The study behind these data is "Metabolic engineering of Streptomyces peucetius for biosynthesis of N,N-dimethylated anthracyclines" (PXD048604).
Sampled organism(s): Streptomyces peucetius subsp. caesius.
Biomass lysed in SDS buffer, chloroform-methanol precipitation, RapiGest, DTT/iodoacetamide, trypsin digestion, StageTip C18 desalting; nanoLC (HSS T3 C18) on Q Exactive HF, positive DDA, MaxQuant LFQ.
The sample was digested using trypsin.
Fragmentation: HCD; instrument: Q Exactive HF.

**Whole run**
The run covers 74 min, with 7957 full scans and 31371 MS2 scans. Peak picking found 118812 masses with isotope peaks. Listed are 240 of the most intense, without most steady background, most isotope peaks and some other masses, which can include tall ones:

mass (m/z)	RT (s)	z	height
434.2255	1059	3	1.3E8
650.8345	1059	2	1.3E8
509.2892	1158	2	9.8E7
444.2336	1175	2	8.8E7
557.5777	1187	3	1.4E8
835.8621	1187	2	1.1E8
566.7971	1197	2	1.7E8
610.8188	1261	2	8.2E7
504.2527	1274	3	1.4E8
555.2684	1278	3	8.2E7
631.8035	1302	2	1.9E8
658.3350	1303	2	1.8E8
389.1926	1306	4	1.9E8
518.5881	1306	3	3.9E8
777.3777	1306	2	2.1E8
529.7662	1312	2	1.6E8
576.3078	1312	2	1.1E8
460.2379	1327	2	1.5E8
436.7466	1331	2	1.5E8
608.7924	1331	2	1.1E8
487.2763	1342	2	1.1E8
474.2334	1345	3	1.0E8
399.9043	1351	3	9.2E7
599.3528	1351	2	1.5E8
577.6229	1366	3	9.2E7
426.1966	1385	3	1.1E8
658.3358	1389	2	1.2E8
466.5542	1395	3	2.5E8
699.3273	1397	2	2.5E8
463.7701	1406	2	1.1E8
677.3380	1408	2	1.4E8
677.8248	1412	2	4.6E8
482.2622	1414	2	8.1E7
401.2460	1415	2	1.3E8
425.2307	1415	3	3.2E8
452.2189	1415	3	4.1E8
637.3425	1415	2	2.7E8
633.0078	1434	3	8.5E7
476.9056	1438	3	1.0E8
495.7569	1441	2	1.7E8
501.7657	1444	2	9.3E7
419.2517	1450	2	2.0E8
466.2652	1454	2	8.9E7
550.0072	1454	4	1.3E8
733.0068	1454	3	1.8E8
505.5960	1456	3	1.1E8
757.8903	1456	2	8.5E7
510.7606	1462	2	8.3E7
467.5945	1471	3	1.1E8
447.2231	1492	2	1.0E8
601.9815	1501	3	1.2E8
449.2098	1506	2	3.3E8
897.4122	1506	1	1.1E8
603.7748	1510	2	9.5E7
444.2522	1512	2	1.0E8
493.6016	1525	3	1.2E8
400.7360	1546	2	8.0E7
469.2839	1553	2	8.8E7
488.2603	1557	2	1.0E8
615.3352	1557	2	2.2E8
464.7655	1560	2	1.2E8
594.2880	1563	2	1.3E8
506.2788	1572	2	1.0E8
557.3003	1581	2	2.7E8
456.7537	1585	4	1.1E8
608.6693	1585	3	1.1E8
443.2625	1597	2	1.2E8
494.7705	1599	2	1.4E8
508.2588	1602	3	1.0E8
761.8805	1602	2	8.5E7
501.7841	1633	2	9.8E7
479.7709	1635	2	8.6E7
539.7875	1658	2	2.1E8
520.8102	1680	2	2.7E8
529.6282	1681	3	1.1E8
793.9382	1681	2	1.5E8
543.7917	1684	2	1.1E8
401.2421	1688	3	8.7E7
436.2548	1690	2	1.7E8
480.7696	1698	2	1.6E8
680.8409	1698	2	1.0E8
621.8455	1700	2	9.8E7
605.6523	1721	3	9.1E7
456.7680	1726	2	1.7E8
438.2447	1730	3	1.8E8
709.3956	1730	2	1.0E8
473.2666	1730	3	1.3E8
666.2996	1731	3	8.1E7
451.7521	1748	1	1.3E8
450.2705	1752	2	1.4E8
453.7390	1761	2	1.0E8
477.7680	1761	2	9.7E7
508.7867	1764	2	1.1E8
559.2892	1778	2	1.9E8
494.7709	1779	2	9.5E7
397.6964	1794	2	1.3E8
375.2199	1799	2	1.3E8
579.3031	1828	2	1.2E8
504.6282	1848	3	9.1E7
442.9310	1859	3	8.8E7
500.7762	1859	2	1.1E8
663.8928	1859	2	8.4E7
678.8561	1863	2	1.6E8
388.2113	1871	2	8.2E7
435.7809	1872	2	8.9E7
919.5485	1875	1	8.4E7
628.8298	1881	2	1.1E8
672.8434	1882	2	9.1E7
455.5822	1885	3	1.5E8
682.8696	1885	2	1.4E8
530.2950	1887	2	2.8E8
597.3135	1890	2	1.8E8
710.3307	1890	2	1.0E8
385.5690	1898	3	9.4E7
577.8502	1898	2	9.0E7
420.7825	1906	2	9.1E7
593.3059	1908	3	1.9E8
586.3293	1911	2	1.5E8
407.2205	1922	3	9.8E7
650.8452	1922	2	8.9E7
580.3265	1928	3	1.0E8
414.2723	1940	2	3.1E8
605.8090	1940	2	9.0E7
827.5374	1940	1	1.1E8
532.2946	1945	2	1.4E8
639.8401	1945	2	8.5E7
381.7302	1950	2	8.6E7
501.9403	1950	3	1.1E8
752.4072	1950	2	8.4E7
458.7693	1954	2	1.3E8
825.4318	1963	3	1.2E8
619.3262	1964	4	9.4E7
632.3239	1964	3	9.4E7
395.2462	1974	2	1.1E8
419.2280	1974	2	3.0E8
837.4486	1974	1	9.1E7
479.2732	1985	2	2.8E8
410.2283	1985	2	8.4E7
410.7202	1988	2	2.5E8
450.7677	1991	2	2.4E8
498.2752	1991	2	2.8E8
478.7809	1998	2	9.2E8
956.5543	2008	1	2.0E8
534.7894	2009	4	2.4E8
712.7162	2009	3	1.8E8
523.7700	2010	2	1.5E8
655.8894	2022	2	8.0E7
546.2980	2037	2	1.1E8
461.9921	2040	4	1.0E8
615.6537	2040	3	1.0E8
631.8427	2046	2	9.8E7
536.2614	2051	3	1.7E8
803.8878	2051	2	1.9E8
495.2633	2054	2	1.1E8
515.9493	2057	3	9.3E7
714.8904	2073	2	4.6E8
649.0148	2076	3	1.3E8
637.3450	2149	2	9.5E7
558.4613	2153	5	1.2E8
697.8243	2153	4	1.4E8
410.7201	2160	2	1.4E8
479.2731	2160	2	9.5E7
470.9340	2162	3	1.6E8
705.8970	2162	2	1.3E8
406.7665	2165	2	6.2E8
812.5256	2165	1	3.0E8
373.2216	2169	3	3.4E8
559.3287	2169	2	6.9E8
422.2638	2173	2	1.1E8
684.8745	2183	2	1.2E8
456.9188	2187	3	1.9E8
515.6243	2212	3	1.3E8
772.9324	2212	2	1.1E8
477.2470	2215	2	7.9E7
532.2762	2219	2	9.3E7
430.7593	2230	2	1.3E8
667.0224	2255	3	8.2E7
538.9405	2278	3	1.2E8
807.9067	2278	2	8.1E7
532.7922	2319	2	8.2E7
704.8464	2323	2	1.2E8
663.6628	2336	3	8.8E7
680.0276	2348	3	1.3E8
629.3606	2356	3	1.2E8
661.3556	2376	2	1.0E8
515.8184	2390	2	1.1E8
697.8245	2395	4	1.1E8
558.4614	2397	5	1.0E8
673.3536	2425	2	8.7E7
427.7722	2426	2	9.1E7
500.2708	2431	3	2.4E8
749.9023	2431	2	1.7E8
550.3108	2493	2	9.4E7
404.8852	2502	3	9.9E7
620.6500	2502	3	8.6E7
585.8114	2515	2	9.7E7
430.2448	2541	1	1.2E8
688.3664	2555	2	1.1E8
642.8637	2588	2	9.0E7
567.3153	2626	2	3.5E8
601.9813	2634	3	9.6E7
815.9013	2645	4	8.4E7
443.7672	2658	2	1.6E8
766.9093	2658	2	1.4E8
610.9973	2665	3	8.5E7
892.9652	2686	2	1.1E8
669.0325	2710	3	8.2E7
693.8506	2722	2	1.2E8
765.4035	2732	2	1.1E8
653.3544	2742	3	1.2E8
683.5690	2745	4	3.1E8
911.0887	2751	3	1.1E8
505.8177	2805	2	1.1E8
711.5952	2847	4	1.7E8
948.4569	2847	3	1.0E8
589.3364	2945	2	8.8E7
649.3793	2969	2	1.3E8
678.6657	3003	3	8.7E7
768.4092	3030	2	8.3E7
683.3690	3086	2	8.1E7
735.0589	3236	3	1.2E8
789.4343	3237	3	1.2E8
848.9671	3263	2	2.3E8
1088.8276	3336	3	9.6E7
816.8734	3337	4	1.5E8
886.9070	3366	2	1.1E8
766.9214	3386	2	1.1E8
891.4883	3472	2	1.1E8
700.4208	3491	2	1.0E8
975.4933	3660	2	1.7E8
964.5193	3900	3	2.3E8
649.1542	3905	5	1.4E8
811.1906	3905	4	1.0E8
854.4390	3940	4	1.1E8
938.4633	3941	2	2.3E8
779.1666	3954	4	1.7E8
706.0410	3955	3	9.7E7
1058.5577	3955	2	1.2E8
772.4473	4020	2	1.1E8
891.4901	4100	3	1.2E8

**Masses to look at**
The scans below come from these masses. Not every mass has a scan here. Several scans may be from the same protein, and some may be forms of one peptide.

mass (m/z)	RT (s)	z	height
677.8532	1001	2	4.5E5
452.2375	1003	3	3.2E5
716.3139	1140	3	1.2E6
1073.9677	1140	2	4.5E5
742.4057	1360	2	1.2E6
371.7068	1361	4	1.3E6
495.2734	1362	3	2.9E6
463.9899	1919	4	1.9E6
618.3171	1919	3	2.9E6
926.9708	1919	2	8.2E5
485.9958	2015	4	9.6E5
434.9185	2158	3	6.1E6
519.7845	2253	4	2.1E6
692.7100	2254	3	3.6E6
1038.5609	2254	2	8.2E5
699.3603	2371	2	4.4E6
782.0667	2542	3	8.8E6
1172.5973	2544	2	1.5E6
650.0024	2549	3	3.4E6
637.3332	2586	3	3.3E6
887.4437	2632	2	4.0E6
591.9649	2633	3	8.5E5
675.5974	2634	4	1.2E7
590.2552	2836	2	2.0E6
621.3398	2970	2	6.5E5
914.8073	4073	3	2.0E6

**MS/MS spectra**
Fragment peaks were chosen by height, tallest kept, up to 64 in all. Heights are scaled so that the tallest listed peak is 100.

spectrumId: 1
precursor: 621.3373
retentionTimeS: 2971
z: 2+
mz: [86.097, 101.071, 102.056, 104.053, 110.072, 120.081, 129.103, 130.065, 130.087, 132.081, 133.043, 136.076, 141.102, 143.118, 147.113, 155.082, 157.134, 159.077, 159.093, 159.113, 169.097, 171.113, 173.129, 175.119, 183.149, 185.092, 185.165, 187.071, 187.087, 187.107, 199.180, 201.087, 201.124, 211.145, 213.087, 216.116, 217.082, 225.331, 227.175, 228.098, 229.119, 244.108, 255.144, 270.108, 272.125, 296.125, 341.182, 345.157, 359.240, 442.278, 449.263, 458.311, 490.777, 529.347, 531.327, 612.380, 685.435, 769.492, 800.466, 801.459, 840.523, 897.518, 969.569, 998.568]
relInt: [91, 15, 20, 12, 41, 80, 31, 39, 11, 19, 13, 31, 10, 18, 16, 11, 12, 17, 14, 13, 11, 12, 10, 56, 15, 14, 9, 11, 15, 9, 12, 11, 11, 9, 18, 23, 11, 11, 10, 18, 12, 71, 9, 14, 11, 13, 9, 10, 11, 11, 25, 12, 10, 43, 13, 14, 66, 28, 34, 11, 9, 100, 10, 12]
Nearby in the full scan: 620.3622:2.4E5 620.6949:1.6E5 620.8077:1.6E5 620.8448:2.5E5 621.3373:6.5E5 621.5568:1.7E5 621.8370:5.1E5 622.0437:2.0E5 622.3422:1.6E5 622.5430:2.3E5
Peak identities: 175.119 (y1) | 359.240 (y3) | 458.311 (y4) | 529.347 (y5) | 685.435 (y7) | 800.466 (y8) | 897.518 (y9) | 449.263 (y9²⁺) | 998.568 (y10) | 244.108 (b2) | 345.157 (b3) | 490.777 (y10-H2O²⁺) | 216.116 (a2) | 143.118 (VA-CO internal) | 171.113 (VA internal) | 185.092 (PD-CO internal) | 213.087 (PD internal) | 270.108 (PDG internal) | 272.125 (DGV internal) | 86.097 (imm(L/I)) | 159.093 (imm(W))
Ranked matches:
1. GWTPDGVAVALR | near certain
Protein: DNA polymerase III subunit delta (holA, A0ABY6I519)

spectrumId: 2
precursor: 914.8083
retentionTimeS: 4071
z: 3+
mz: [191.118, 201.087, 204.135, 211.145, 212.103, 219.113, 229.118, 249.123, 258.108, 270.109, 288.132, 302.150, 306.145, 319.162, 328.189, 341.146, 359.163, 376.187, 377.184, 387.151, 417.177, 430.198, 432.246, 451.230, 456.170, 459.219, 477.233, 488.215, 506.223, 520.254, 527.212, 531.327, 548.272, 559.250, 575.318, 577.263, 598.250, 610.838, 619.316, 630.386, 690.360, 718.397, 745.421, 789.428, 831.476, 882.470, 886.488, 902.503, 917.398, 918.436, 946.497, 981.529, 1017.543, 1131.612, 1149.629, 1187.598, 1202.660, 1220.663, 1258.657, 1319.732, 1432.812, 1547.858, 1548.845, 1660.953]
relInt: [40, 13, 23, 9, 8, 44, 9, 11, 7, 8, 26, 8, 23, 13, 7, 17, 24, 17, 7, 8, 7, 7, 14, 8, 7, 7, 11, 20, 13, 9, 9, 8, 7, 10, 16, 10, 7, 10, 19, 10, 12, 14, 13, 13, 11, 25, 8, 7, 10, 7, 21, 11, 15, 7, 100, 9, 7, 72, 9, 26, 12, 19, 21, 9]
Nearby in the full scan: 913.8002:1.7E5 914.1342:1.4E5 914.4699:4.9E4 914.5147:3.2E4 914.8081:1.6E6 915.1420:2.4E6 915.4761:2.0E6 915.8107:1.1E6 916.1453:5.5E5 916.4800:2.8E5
Peak identities: 204.135 (y2) | 319.162 (y3) | 432.246 (y4) | 630.386 (y6) | 745.421 (y7) | 882.470 (y8) | 981.529 (y9) | 1149.629 (y11) | 575.318 (y11²⁺) | 1220.663 (y12) | 610.838 (y12²⁺) | 1319.732 (y13) | 1432.812 (y14) | 1547.858 (y15) | 1660.953 (y16) | 219.113 (b2) | 306.145 (b3) | 377.184 (b4) | 506.223 (b5) | 577.263 (b6) | 1131.612 (y11-H2O) | 1202.660 (y12-H2O) | 1017.543 (y20-NH3²⁺) | 288.132 (b3-H2O) | 488.215 (b5-H2O) | 559.250 (b6-H2O) | 917.398 (b10-H2O) | 191.118 (a2) | 201.087 (AE internal) | 229.118 (ID internal) | 249.123 (TF internal) | 258.108 (ADA internal) | 328.189 (DLV internal) | 376.187 (FID internal) | 387.151 (AEAD internal) | 451.230 (VHDV internal) | 477.233 (TFID internal) | 520.254 (PAVHD internal)
Ranked matches:
1. FASAEADAATFIDLVAPAVHDVVLN[Deamidated]GK | near certain

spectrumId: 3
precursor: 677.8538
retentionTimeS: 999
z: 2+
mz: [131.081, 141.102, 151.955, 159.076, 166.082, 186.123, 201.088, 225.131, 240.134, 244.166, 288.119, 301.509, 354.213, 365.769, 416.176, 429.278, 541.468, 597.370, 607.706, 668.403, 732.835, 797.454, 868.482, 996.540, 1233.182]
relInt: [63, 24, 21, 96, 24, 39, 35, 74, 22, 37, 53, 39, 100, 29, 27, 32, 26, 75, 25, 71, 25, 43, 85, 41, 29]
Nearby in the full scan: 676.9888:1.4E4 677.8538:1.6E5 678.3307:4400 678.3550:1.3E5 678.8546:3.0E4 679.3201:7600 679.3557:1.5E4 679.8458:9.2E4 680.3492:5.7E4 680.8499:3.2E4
Peak identities: 244.166 (y2) | 429.278 (y3) | 597.370 (y5) | 668.403 (y6) | 797.454 (y7) | 868.482 (y8) | 996.540 (y10) | 159.076 (b2) | 288.119 (b3) | 416.176 (b5) | 131.081 (a2) | 201.088 (AE internal) | 240.134 (APA internal) | 354.213 (PAK[Carbamidomethyl] internal)
Ranked matches:
1. SAEAGAAEAPAK[Carbamidomethyl]PK | very likely

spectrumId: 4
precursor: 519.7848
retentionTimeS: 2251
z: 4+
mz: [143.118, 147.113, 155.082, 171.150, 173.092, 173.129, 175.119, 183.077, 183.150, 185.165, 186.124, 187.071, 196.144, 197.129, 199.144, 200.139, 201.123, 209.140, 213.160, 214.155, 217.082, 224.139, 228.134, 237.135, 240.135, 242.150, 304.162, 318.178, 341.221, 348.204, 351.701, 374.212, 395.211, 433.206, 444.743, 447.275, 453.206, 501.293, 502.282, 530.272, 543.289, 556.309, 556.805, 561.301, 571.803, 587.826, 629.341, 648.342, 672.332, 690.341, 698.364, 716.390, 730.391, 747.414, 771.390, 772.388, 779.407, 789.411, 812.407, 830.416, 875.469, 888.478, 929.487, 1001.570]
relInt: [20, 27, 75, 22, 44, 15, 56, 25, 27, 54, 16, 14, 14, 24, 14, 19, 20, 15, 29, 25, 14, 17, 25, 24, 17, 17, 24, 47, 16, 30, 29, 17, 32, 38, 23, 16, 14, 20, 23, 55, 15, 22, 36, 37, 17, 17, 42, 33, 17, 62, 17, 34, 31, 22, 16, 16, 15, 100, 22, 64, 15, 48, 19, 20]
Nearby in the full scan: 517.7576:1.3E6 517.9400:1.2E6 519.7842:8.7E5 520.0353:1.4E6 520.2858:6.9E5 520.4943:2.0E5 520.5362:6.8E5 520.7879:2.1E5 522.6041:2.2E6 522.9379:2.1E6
Peak identities: 147.113 (y1) | 318.178 (y3) | 433.206 (y4) | 561.301 (y5) | 690.341 (y6) | 789.411 (y7) | 395.211 (y7²⁺) | 888.478 (y8) | 444.743 (y8²⁺) | 1001.570 (y9) | 543.289 (y5-H2O) | 672.332 (y6-H2O) | 772.388 (y7-NH3) | 556.309 (y10-H2O²⁺) | 556.805 (y10-NH3²⁺) | 183.077 (b2-H2O) | 530.272 (b5-H2O) | 629.341 (b6-H2O) | 830.416 (b8-H2O) | 929.487 (b9-H2O) | 173.092 (a2) | 171.150 (VV-CO internal) | 185.165 (LV-CO internal) | 199.144 (VV internal) | 200.139 (VQ-CO internal) | 209.140 (HV-CO internal) | 213.160 (LV internal) | 214.155 (QL-CO internal) | 228.134 (VQ internal) | 237.135 (HV internal) | 242.150 (QL internal) | 341.221 (VQL internal) | 348.204 (PIH internal) | 447.275 (PIHV internal)
Ranked matches:
1. EAPIHVSNVQLVVEKDGNK | very likely

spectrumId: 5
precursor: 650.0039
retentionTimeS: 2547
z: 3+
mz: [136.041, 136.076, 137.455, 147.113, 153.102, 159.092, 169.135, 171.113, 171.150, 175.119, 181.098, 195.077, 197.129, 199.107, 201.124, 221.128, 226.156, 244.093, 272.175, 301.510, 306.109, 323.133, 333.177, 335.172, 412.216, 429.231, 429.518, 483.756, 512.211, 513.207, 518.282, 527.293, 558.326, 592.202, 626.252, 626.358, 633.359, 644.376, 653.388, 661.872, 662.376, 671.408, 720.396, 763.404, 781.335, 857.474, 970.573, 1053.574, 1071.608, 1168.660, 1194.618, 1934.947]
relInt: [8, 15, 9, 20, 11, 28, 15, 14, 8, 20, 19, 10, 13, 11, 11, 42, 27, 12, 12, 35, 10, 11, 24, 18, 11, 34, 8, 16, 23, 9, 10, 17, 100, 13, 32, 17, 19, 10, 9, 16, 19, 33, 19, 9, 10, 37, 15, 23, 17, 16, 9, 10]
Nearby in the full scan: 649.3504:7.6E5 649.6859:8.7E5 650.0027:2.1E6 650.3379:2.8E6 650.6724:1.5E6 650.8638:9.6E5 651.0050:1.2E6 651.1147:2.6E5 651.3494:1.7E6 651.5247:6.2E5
Peak identities: 147.113 (y1) | 333.177 (y3) | 558.326 (y5) | 671.408 (y6) | 857.474 (y7) | 970.573 (y8) | 1071.608 (y9) | 1168.660 (y10) | 661.872 (y12²⁺) | 512.211 (b5) | 626.252 (b6) | 653.388 (y6-H2O) | 195.077 (b2-NH3) | 323.133 (b3-NH3) | 171.113 (PT-CO internal) | 181.098 (PT-H2O internal) | 199.107 (PT internal) | 226.156 (PK internal) | 244.093 (QN[Deamidated] internal) | 412.216 (PKGE internal) | 159.092 (imm(W)) | 662.376 (y12²⁺ iso1)
Ranked matches:
1. NPQN[Deamidated]GNPGPTLWLPKGEK | toss-up
2. N[Deamidated]PQNGNPGPTLWLPKGEK | long shot
3. NPQNGN[Deamidated]PGPTLWLPKGEK | long shot
Protein: cytochrome-c oxidase (coxB, A0ABY6I3Y4)

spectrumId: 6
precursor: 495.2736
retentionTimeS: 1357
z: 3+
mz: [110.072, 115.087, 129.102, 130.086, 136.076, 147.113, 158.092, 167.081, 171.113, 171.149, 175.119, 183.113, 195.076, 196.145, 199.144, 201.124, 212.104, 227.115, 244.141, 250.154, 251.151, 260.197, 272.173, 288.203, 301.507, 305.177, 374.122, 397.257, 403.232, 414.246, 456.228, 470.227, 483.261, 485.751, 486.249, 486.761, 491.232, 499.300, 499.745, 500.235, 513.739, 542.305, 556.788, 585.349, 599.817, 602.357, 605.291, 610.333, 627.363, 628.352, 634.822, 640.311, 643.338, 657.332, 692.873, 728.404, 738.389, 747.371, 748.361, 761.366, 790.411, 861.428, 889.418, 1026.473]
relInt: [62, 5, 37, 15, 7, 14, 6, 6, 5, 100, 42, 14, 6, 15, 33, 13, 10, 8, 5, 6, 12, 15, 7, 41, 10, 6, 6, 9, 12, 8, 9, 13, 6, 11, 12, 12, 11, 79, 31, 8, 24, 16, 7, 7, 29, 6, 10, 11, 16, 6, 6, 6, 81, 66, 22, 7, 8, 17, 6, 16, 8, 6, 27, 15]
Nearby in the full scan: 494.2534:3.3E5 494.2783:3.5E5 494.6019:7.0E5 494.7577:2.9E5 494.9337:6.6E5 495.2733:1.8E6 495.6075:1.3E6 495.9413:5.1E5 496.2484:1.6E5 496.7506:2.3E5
Peak identities: 147.113 (y1) | 260.197 (y2) | 397.257 (y3) | 599.817 (y9²⁺) | 643.338 (y10²⁺) | 692.873 (y11²⁺) | 199.144 (b2) | 129.102 (y1-H2O) | 130.086 (y1-NH3) | 634.822 (y10-NH3²⁺) | 171.149 (a2) | 110.072 (imm(H)) | 136.076 (imm(Y))
Ranked matches:
1. VVSPERYQQHLK | near certain
Protein: cytochrome-c oxidase (coxB, A0ABY6I3Y4)

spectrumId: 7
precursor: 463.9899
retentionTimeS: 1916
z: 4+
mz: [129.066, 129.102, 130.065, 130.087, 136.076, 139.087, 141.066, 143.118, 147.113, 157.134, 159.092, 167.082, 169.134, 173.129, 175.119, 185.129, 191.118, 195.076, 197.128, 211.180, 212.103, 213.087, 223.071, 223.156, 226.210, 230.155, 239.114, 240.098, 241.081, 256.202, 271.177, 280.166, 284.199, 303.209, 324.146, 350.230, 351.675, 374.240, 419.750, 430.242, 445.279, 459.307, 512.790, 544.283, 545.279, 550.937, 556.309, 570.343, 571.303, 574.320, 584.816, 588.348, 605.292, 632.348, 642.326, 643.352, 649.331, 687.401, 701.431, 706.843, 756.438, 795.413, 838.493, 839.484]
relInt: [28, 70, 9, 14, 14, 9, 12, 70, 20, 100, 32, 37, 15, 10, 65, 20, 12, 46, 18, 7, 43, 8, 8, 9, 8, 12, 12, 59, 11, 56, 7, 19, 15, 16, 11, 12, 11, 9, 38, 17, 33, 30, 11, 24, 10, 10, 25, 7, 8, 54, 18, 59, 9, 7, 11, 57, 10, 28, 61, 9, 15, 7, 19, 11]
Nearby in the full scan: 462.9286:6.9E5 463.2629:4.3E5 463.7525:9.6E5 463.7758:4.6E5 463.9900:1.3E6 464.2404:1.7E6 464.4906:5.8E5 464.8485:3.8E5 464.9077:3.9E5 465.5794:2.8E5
Peak identities: 175.119 (y1) | 459.307 (y4) | 230.155 (y4²⁺) | 588.348 (y5) | 701.431 (y6) | 838.493 (y7) | 419.750 (y7²⁺) | 280.166 (y7³⁺) | 512.790 (y8²⁺) | 556.309 (y9²⁺) | 584.816 (y10²⁺) | 642.326 (y11²⁺) | 706.843 (y12²⁺) | 185.129 (b2) | 570.343 (y5-H2O) | 157.134 (a2) | 159.092 (imm(W))
Ranked matches:
1. AIQQEDGSWHIEGVKR | near certain

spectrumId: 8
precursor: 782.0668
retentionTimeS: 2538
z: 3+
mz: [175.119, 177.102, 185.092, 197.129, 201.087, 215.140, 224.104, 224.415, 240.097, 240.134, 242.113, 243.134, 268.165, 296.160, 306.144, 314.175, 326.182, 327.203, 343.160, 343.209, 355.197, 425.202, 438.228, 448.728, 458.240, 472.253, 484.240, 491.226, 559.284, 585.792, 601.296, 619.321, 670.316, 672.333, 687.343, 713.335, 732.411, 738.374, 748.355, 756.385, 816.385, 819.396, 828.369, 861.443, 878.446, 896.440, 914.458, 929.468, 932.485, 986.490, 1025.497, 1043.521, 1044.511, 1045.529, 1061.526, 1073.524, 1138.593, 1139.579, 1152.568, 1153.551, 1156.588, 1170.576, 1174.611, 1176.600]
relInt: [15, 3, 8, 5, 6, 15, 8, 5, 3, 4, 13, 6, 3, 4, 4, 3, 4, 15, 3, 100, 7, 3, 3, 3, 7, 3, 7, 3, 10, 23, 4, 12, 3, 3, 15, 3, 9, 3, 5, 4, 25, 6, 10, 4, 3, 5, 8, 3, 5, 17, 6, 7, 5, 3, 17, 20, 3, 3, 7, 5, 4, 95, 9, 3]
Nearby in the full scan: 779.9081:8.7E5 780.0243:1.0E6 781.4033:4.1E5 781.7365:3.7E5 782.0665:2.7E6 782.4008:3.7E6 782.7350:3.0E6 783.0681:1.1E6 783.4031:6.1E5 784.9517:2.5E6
Peak identities: 175.119 (y1) | 343.209 (y3) | 458.240 (y4) | 559.284 (y5) | 687.343 (y6) | 816.385 (y7) | 929.468 (y8) | 986.490 (y9) | 1073.524 (y10) | 1170.576 (y11) | 585.792 (y11²⁺) | 243.134 (b2) | 314.175 (b3) | 756.385 (b7) | 914.458 (b9) | 1061.526 (b10) | 1174.611 (b11) | 326.182 (y3-NH3) | 670.316 (y6-NH3) | 1152.568 (y11-H2O) | 1153.551 (y11-NH3) | 296.160 (b3-H2O) | 425.202 (b4-H2O) | 738.374 (b7-H2O) | 896.440 (b9-H2O) | 448.728 (b9-H2O²⁺) | 1043.521 (b10-H2O) | 215.140 (a2) | 185.092 (PS internal) | 201.087 (AE internal) | 224.104 (PSG-H2O internal) | 242.113 (PSG internal) | 306.144 (TGF internal) | 355.197 (IPSG internal) | 484.240 (PSGIE internal)
Ranked matches:
1. ELAEKGQTGFIPSGIEQTDPAR | near certain
Protein: cytochrome-c oxidase (coxB, A0ABY6I3Y4)

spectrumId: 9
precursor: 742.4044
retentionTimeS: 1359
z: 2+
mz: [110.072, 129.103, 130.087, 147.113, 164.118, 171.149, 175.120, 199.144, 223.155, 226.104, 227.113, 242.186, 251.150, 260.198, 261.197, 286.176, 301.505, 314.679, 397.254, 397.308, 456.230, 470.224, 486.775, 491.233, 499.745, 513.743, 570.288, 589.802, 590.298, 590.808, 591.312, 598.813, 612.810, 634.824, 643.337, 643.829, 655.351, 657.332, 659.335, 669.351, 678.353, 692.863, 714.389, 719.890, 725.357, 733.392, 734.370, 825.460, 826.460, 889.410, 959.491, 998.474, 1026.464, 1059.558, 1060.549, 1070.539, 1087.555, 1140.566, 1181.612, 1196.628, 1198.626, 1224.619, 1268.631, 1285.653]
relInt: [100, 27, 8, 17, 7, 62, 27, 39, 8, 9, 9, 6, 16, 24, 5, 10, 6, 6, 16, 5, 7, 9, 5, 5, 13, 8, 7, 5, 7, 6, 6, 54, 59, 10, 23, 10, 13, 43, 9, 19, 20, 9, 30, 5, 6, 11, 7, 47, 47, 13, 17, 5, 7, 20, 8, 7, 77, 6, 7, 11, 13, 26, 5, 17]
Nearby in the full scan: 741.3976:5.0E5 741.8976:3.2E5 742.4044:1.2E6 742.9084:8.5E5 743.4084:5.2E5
The same neutral mass as scan 6, in a different charge state and at about the same time. Recurring here: scan 6's b2, y1, y2, y3, y10²⁺ and y11²⁺.
Peak identities: 147.113 (y1) | 260.198 (y2) | 397.254 (y3) | 486.775 (y7²⁺) | 1198.626 (y9) | 1285.653 (y10) | 643.337 (y10²⁺) | 692.863 (y11²⁺) | 199.144 (b2) | 286.176 (b3) | 959.491 (b8) | 1087.555 (b9) | 1224.619 (b10) | 612.810 (b10²⁺) | 669.351 (b11²⁺) | 129.103 (y1-H2O) | 130.087 (y1-NH3) | 242.186 (y2-H2O) | 1181.612 (y9-NH3) | 590.808 (y9-H2O²⁺) | 591.312 (y9-NH3²⁺) | 1268.631 (y10-NH3) | 634.824 (y10-NH3²⁺) | 1070.539 (b9-NH3) | 171.149 (a2) | 1059.558 (a9) | 733.392 (p-H2O²⁺) | 223.155 (HL-CO internal) | 251.150 (HL internal) | 110.072 (imm(H))
Ranked matches:
1. VVSPERYQQHLK | near certain
Protein: cytochrome-c oxidase (coxB, A0ABY6I3Y4)

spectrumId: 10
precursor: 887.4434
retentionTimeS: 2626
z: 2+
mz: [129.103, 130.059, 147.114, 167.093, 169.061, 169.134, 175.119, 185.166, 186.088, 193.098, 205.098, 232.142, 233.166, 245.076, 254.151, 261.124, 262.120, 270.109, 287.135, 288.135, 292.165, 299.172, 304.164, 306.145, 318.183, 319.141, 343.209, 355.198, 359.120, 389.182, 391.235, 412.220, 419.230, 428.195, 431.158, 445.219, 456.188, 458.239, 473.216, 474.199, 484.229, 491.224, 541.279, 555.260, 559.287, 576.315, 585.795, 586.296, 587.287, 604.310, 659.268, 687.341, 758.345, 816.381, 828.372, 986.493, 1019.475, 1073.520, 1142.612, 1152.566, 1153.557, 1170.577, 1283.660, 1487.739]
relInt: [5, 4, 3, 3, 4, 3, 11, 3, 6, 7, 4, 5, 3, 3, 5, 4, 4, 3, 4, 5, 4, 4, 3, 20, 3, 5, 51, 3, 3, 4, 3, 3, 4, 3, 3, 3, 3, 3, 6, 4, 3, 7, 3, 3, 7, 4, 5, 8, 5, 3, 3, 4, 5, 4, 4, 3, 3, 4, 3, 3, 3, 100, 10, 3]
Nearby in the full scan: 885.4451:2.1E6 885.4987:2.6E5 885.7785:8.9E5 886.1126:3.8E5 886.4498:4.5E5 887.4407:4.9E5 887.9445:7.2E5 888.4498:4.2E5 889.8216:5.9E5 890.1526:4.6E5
Against scan 8, this peptide measures about 570.31 Da lighter. The peaks in common include scan 8's y4, y5, y6, y7, y9, y10, y11 and y11²⁺. Shifted by that mass: that scan's b10 to 491.224 (b5 here), b11 to 604.310 (b6 here).
Peak identities: 175.119 (y1) | 343.209 (y3) | 458.239 (y4) | 559.287 (y5) | 687.341 (y6) | 816.381 (y7) | 986.493 (y9) | 1073.520 (y10) | 1170.577 (y11) | 585.795 (y11²⁺) | 1283.660 (y12) | 1487.739 (y14) | 186.088 (b2) | 287.135 (b3) | 491.224 (b5) | 604.310 (b6) | 541.279 (y5-H2O) | 1152.566 (y11-H2O) | 1153.557 (y11-NH3) | 169.061 (b2-NH3) | 270.109 (b3-NH3) | 473.216 (b5-H2O) | 474.199 (b5-NH3) | 586.296 (b6-H2O) | 587.287 (b6-NH3) | 576.315 (a6) | 205.098 (GF internal) | 288.135 (TGF-H2O internal) | 306.145 (TGF internal) | 318.183 (GFI internal) | 355.198 (IPSG internal) | 419.230 (TGFI internal)
Ranked matches:
1. GQTGFIPSGIEQTDPAR | near certain
Protein: cytochrome-c oxidase (coxB, A0ABY6I3Y4)

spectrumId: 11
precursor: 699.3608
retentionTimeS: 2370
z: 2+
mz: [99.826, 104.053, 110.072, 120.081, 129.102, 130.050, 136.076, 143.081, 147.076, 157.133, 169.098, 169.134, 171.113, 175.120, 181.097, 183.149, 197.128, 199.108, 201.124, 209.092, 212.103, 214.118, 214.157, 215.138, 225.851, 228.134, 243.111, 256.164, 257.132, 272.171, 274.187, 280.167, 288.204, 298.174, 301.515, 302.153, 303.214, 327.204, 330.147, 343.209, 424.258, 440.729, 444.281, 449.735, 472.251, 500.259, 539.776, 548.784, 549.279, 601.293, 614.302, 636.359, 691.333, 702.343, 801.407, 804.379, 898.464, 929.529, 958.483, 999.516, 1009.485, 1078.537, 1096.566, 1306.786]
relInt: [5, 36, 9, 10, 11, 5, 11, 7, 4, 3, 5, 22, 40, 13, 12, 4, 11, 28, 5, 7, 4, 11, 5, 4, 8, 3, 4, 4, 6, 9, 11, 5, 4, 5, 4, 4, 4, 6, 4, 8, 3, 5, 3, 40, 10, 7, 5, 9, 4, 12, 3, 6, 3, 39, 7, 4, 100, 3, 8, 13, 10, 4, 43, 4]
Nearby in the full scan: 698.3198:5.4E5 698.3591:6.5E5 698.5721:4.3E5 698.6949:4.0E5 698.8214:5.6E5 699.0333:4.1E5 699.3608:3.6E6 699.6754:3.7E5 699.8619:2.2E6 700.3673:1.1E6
Peak identities: 175.120 (y1) | 272.171 (y2) | 343.209 (y3) | 472.251 (y4) | 601.293 (y5) | 702.343 (y6) | 801.407 (y7) | 898.464 (y8) | 449.735 (y8²⁺) | 999.516 (y9) | 1096.566 (y10) | 548.784 (y10²⁺) | 614.302 (y11²⁺) | 171.113 (b2) | 302.153 (b3) | 500.259 (b5) | 440.729 (y8-H2O²⁺) | 539.776 (y10-H2O²⁺) | 169.098 (AP internal) | 169.134 (PV-CO internal) | 181.097 (PT-H2O internal) | 197.128 (PV internal) | 199.108 (PT internal) | 201.124 (VT internal) | 280.167 (TPV-H2O internal) | 298.174 (TPV internal) | 330.147 (MPT internal) | 104.053 (imm(M))
Ranked matches:
1. LGMPTPVTEEAPR | near certain
Protein: cytochrome-c oxidase (coxB, A0ABY6I3Y4)

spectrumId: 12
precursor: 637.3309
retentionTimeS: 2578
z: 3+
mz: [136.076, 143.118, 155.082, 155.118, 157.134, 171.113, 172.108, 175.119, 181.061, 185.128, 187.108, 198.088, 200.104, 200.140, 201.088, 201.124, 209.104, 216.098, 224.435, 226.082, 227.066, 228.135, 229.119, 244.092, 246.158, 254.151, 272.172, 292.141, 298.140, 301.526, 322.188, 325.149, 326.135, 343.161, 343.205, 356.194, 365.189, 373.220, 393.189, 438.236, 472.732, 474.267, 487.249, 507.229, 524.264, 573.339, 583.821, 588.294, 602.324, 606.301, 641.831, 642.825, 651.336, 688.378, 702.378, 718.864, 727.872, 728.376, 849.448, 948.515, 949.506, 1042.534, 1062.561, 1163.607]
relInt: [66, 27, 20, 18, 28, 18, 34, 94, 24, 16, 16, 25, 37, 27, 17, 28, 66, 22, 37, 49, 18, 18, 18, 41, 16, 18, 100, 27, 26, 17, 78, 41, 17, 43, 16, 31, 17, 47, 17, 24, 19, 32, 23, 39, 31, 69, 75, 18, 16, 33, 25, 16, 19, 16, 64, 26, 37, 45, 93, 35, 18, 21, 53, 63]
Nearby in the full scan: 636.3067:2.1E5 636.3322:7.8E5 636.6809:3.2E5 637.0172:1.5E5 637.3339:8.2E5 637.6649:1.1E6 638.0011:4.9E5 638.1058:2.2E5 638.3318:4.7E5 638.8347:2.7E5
Peak identities: 175.119 (y1) | 373.220 (y3) | 474.267 (y4) | 573.339 (y5) | 702.378 (y6) | 849.448 (y7) | 948.515 (y8) | 1062.561 (y9) | 1163.607 (y10) | 727.872 (y13²⁺) | 244.092 (b2) | 343.161 (b3) | 718.864 (b13²⁺) | 356.194 (y3-NH3) | 641.831 (y11-H2O²⁺) | 226.082 (b2-H2O) | 227.066 (b2-NH3) | 325.149 (b3-H2O) | 326.135 (b3-NH3) | 438.236 (b4-H2O) | 365.189 (b7-H2O²⁺) | 472.732 (b9-H2O²⁺) | 216.098 (a2) | 155.082 (PG internal) | 201.124 (VT internal) | 229.119 (EV internal) | 292.141 (PGH internal) | 393.189 (PGHT internal) | 507.229 (PGHTN internal) | 606.301 (PGHTNV internal) | 728.376 (y13²⁺ iso1)
Ranked matches:
1. QDVIPGHTNVFEVTPTR | near certain
Protein: cytochrome-c oxidase (coxB, A0ABY6I3Y4)

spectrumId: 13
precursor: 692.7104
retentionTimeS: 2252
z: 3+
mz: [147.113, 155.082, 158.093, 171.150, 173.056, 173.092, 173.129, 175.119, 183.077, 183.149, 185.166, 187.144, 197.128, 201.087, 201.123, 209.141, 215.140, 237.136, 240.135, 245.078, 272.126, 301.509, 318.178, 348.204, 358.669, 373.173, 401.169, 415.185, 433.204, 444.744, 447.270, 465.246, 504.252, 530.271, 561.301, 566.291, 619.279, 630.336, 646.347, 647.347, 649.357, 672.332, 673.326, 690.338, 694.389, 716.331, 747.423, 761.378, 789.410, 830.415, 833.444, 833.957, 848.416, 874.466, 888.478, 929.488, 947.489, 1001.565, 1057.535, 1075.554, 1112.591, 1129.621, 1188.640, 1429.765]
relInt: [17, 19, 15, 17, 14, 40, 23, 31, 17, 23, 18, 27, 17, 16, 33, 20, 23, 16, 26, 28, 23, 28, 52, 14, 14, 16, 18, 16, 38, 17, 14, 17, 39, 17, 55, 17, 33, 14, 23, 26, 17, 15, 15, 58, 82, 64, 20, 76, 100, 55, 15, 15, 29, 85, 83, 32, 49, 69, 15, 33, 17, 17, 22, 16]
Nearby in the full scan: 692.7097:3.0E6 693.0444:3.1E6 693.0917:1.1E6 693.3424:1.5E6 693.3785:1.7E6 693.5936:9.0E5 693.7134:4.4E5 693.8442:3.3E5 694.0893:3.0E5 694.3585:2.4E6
Same neutral mass as scan 4, at another charge and at about the same time. The peaks in common include that scan's y3, y4, y5, y6, y7, y8, y8²⁺ and y9.
Peak identities: 147.113 (y1) | 318.178 (y3) | 433.204 (y4) | 561.301 (y5) | 690.338 (y6) | 789.410 (y7) | 888.478 (y8) | 444.744 (y8²⁺) | 1001.565 (y9) | 1129.621 (y10) | 1429.765 (y13) | 833.444 (y15²⁺) | 201.087 (b2) | 647.347 (b6) | 848.416 (b8) | 947.489 (b9) | 1075.554 (b10) | 1188.640 (b11) | 672.332 (y6-H2O) | 1112.591 (y10-NH3) | 183.077 (b2-H2O) | 530.271 (b5-H2O) | 830.415 (b8-H2O) | 929.488 (b9-H2O) | 465.246 (b9-H2O²⁺) | 1057.535 (b10-H2O) | 173.092 (a2) | 173.056 (DG internal) | 209.141 (HV-CO internal) | 237.136 (HV internal) | 348.204 (PIH internal) | 373.173 (EKD internal) | 447.270 (PIHV internal)
Ranked matches:
1. EAPIHVSNVQLVVEKDGNK | near certain

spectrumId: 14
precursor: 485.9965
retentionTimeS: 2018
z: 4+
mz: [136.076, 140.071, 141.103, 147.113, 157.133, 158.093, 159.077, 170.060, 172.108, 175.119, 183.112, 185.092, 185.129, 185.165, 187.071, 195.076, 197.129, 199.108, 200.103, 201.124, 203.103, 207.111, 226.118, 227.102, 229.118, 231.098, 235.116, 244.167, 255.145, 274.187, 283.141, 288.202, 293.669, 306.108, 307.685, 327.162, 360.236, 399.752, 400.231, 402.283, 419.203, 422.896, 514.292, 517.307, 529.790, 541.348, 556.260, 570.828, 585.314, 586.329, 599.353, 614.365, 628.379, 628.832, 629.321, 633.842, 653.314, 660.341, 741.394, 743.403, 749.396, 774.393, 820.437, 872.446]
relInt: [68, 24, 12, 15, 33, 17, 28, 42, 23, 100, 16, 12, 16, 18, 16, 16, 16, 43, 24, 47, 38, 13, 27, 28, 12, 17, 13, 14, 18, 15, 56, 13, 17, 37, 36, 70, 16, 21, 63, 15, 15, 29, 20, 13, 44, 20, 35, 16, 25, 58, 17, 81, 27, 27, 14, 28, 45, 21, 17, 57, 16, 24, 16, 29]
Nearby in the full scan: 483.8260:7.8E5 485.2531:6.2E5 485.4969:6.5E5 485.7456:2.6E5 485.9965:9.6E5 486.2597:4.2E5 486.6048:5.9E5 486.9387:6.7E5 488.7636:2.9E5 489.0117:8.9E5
Peak identities: 147.113 (y1) | 402.283 (y3) | 517.307 (y4) | 614.365 (y5) | 307.685 (y5²⁺) | 585.314 (y9²⁺) | 633.842 (y10²⁺) | 422.896 (y10³⁺) | 195.076 (b2-NH3)
Ranked matches:
1. NPQAFDPHRFDPDRVK as its M+2 isotope | likely

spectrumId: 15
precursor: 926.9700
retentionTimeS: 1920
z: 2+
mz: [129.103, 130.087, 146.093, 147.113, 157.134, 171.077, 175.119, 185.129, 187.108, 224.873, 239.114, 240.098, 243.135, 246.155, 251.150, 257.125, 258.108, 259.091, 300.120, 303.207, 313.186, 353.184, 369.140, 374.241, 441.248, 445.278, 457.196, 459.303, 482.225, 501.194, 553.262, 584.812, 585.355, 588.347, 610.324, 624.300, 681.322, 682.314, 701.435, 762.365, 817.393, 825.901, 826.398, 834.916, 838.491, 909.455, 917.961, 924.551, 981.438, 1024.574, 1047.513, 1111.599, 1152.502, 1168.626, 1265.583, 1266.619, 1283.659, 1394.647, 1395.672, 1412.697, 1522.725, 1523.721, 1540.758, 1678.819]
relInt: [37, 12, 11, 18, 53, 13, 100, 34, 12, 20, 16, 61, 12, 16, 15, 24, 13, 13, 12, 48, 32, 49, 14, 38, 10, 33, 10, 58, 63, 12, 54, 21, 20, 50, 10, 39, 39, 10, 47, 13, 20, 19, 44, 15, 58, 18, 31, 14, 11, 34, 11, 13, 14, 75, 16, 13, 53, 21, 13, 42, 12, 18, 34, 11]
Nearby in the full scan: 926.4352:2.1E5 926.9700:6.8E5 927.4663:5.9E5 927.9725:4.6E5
Same neutral mass as scan 7, in a different charge state and at about the same time. The peaks in common include that scan's b2, y1, y4, y5, y6, y7 and y10²⁺.
Peak identities: 175.119 (y1) | 459.303 (y4) | 588.347 (y5) | 701.435 (y6) | 838.491 (y7) | 1024.574 (y8) | 1111.599 (y9) | 1168.626 (y10) | 584.812 (y10²⁺) | 1283.659 (y11) | 1412.697 (y12) | 1540.758 (y13) | 834.916 (y14²⁺) | 185.129 (b2) | 313.186 (b3) | 441.248 (b4) | 1152.502 (b10) | 1265.583 (b11) | 1394.647 (b12) | 1678.819 (b15) | 1266.619 (y11-NH3) | 1395.672 (y12-NH3) | 1522.725 (y13-H2O) | 1523.721 (y13-NH3) | 762.365 (y13-NH3²⁺) | 825.901 (y14-H2O²⁺) | 826.398 (y14-NH3²⁺) | 553.262 (b5-NH3) | 624.300 (b11-H2O²⁺) | 157.134 (a2) | 917.961 (p-H2O²⁺) | 240.098 (QE-H2O internal) | 243.135 (IE internal) | 251.150 (HI internal) | 257.125 (QQ internal) | 258.108 (QE internal) | 501.194 (QQED internal)
Ranked matches:
1. AIQQEDGSWHIEGVKR | near certain

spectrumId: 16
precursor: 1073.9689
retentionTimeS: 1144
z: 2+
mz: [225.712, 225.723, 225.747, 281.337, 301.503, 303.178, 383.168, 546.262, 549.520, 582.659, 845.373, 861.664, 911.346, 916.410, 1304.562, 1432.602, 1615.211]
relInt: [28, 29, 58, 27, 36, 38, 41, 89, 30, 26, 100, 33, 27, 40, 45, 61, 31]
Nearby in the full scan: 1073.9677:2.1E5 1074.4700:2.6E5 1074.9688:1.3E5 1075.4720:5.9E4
Peak identities: 303.178 (y2) | 546.262 (y5) | 845.373 (y8) | 916.410 (y9) | 1304.562 (y13) | 383.168 (b6-H2O)
Ranked matches:
1. GGAGASAGADGATEGTAPSDGGEQR | very likely

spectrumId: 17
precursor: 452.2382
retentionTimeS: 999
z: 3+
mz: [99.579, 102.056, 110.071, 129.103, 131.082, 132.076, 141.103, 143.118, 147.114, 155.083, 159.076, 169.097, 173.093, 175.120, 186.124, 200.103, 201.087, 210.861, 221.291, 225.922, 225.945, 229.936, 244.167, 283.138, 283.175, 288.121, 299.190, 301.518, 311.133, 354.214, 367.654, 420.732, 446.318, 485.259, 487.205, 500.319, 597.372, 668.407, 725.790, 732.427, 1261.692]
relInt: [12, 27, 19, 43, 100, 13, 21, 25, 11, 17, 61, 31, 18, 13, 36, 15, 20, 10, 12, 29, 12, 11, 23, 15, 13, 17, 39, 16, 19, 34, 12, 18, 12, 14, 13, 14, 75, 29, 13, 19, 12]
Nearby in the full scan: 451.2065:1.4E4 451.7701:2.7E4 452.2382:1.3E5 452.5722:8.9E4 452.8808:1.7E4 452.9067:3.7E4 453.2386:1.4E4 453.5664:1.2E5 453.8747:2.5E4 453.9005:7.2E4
The same neutral mass as scan 3, at another charge and at about the same time. Recurring here: that scan's b2, b3, y2, y5 and y6.
Peak identities: 147.114 (y1) | 244.167 (y2) | 500.319 (y4) | 597.372 (y5) | 299.190 (y5²⁺) | 668.407 (y6) | 159.076 (b2) | 288.121 (b3) | 487.205 (b6) | 129.103 (y1-H2O) | 131.082 (a2) | 200.103 (AGA internal) | 354.214 (PAK[Carbamidomethyl] internal) | 102.056 (imm(E))
Ranked matches:
1. SAEAGAAEAPAK[Carbamidomethyl]PK | likely

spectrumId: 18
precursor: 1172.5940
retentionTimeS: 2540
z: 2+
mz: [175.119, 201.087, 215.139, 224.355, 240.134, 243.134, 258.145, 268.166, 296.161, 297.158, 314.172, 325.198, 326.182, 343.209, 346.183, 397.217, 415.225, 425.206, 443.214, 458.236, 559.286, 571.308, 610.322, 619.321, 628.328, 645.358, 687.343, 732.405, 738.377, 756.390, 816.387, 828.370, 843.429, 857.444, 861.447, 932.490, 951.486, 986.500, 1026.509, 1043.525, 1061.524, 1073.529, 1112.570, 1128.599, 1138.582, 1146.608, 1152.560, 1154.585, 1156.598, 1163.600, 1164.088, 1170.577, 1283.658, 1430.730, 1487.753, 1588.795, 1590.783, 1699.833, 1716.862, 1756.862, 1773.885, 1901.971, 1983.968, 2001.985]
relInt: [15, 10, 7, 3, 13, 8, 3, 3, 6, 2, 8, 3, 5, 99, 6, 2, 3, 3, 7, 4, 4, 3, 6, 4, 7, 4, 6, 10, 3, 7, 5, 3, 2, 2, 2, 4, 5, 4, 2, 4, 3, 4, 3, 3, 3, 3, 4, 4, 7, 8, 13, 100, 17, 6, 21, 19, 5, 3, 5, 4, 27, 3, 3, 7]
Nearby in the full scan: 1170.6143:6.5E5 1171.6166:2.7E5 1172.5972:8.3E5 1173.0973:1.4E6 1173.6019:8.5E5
The same neutral mass as scan 8, at another charge and at about the same time. Shared peaks include that scan's y3, y4, y5, y6, y7, y9, y10 and y11.
Peak identities: 175.119 (y1) | 343.209 (y3) | 458.236 (y4) | 559.286 (y5) | 687.343 (y6) | 816.387 (y7) | 986.500 (y9) | 1073.529 (y10) | 1170.577 (y11) | 1283.658 (y12) | 1430.730 (y13) | 1487.753 (y14) | 1588.795 (y15) | 1716.862 (y16) | 1773.885 (y17) | 1901.971 (y18) | 951.486 (y18²⁺) | 243.134 (b2) | 314.172 (b3) | 443.214 (b4) | 571.308 (b5) | 628.328 (b6) | 756.390 (b7) | 857.444 (b8) | 1061.524 (b10) | 2001.985 (b19) | 325.198 (y3-H2O) | 326.182 (y3-NH3) | 1152.560 (y11-H2O) | 1699.833 (y16-NH3) | 1756.862 (y17-NH3) | 296.161 (b3-H2O) | 425.206 (b4-H2O) | 610.322 (b6-H2O) | 738.377 (b7-H2O) | 1043.525 (b10-H2O) | 1156.598 (b11-H2O) | 1983.968 (b19-H2O) | 215.139 (a2) | 1163.600 (p-H2O²⁺) | 1164.088 (p-NH3²⁺) | 201.087 (AE internal) | 240.134 (EK-H2O internal) | 258.145 (EK internal)
Ranked matches:
1. ELAEKGQTGFIPSGIEQTDPAR | near certain
Protein: cytochrome-c oxidase (coxB, A0ABY6I3Y4)

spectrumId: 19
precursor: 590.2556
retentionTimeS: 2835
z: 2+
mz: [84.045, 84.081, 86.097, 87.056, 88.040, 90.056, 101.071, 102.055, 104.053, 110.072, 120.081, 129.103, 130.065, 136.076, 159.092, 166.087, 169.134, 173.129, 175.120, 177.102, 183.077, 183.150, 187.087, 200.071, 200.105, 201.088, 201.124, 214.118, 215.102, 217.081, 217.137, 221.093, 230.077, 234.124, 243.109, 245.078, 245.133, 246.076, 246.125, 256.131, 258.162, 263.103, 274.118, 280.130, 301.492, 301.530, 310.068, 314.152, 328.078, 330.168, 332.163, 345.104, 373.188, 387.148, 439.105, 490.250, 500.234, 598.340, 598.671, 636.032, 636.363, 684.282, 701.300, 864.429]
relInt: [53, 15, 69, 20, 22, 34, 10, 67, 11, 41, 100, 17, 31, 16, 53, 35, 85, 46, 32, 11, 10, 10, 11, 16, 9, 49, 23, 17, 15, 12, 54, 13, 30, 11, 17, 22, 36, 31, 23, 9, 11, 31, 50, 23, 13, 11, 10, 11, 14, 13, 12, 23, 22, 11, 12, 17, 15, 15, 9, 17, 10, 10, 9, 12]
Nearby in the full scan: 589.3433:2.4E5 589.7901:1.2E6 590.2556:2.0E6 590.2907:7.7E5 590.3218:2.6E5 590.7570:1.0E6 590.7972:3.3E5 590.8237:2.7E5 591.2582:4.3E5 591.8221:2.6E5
Peak identities: none made
Ranked matches: none found

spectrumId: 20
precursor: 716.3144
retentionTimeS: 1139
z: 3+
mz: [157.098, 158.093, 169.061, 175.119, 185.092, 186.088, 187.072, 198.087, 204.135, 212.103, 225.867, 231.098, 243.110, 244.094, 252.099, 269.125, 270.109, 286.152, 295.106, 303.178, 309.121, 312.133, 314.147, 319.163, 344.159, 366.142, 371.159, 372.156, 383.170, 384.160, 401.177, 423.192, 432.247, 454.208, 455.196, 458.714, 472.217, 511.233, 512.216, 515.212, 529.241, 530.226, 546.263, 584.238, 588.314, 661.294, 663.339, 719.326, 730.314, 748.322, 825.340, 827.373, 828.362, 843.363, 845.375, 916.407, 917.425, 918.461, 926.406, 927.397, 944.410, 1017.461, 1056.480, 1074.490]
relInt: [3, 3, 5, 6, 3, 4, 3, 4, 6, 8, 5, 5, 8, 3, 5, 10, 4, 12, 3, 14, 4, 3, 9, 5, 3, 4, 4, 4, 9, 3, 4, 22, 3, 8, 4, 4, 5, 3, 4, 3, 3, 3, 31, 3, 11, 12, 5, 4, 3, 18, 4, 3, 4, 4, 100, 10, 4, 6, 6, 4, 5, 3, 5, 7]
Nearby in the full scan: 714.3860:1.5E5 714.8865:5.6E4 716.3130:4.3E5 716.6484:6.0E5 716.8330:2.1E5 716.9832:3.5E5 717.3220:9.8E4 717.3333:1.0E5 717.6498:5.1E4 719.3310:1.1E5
Same neutral mass as scan 16, in a different charge state and at about the same time. The peaks in common include scan 16's y2, y5, y8 and y9.
Peak identities: 175.119 (y1) | 303.178 (y2) | 546.263 (y5) | 661.294 (y6) | 748.322 (y7) | 845.375 (y8) | 423.192 (y8²⁺) | 916.407 (y9) | 458.714 (y9²⁺) | 1017.461 (y10) | 1074.490 (y11) | 186.088 (b3) | 243.110 (b4) | 314.147 (b5) | 401.177 (b6) | 472.217 (b7) | 529.241 (b8) | 843.363 (b12) | 944.410 (b13) | 286.152 (y2-NH3) | 730.314 (y7-H2O) | 827.373 (y8-H2O) | 828.362 (y8-NH3) | 1056.480 (y11-H2O) | 383.170 (b6-H2O) | 454.208 (b7-H2O) | 511.233 (b8-H2O) | 825.340 (b12-H2O) | 926.406 (b13-H2O) | 158.093 (a3) | 157.098 (PS-CO internal) | 185.092 (PS internal) | 187.072 (AD internal) | 231.098 (TE internal) | 244.094 (GAD internal) | 371.159 (APSD internal) | 372.156 (GGEQ internal)
Ranked matches:
1. GGAGASAGADGATEGTAPSDGGEQR | near certain

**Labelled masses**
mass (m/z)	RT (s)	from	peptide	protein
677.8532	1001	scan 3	SAEAGAAEAPAK[Carbamidomethyl]PK	-
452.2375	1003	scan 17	SAEAGAAEAPAK[Carbamidomethyl]PK (uncertain)	-
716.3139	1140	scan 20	GGAGASAGADGATEGTAPSDGGEQR	-
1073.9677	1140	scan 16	GGAGASAGADGATEGTAPSDGGEQR	-
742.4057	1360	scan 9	VVSPERYQQHLK	coxB
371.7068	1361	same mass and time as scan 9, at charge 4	VVSPERYQQHLK	coxB
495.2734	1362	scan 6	VVSPERYQQHLK	coxB
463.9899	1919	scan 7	AIQQEDGSWHIEGVKR	-
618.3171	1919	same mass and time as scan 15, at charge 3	AIQQEDGSWHIEGVKR	-
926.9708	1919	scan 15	AIQQEDGSWHIEGVKR	-
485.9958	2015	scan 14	NPQAFDPHRFDPDRVK as its M+2 isotope (uncertain)	-
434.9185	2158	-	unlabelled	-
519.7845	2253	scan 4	EAPIHVSNVQLVVEKDGNK	-
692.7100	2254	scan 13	EAPIHVSNVQLVVEKDGNK	-
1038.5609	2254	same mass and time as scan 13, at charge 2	EAPIHVSNVQLVVEKDGNK	-
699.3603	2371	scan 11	LGMPTPVTEEAPR	coxB
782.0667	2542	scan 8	ELAEKGQTGFIPSGIEQTDPAR	coxB
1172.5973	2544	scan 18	ELAEKGQTGFIPSGIEQTDPAR	coxB
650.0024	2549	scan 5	NPQN[Deamidated]GNPGPTLWLPKGEK (uncertain)	coxB
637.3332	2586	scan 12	QDVIPGHTNVFEVTPTR	coxB
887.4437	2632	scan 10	GQTGFIPSGIEQTDPAR	coxB
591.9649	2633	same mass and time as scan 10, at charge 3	GQTGFIPSGIEQTDPAR	coxB
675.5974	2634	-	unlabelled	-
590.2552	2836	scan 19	unlabelled	-
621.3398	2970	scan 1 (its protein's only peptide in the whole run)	GWTPDGVAVALR	holA (rests on one peptide)
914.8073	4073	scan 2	FASAEADAATFIDLVAPAVHDVVLN[Deamidated]GK	-

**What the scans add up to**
- Scans 5, 6, 8, 9, 10, 11, 12 and 18: 6 peptides of cytochrome-c oxidase (coxB, A0ABY6I3Y4). These scans cover residues 36-48, 194-211, 234-250 and 275-308 of its 315 residues.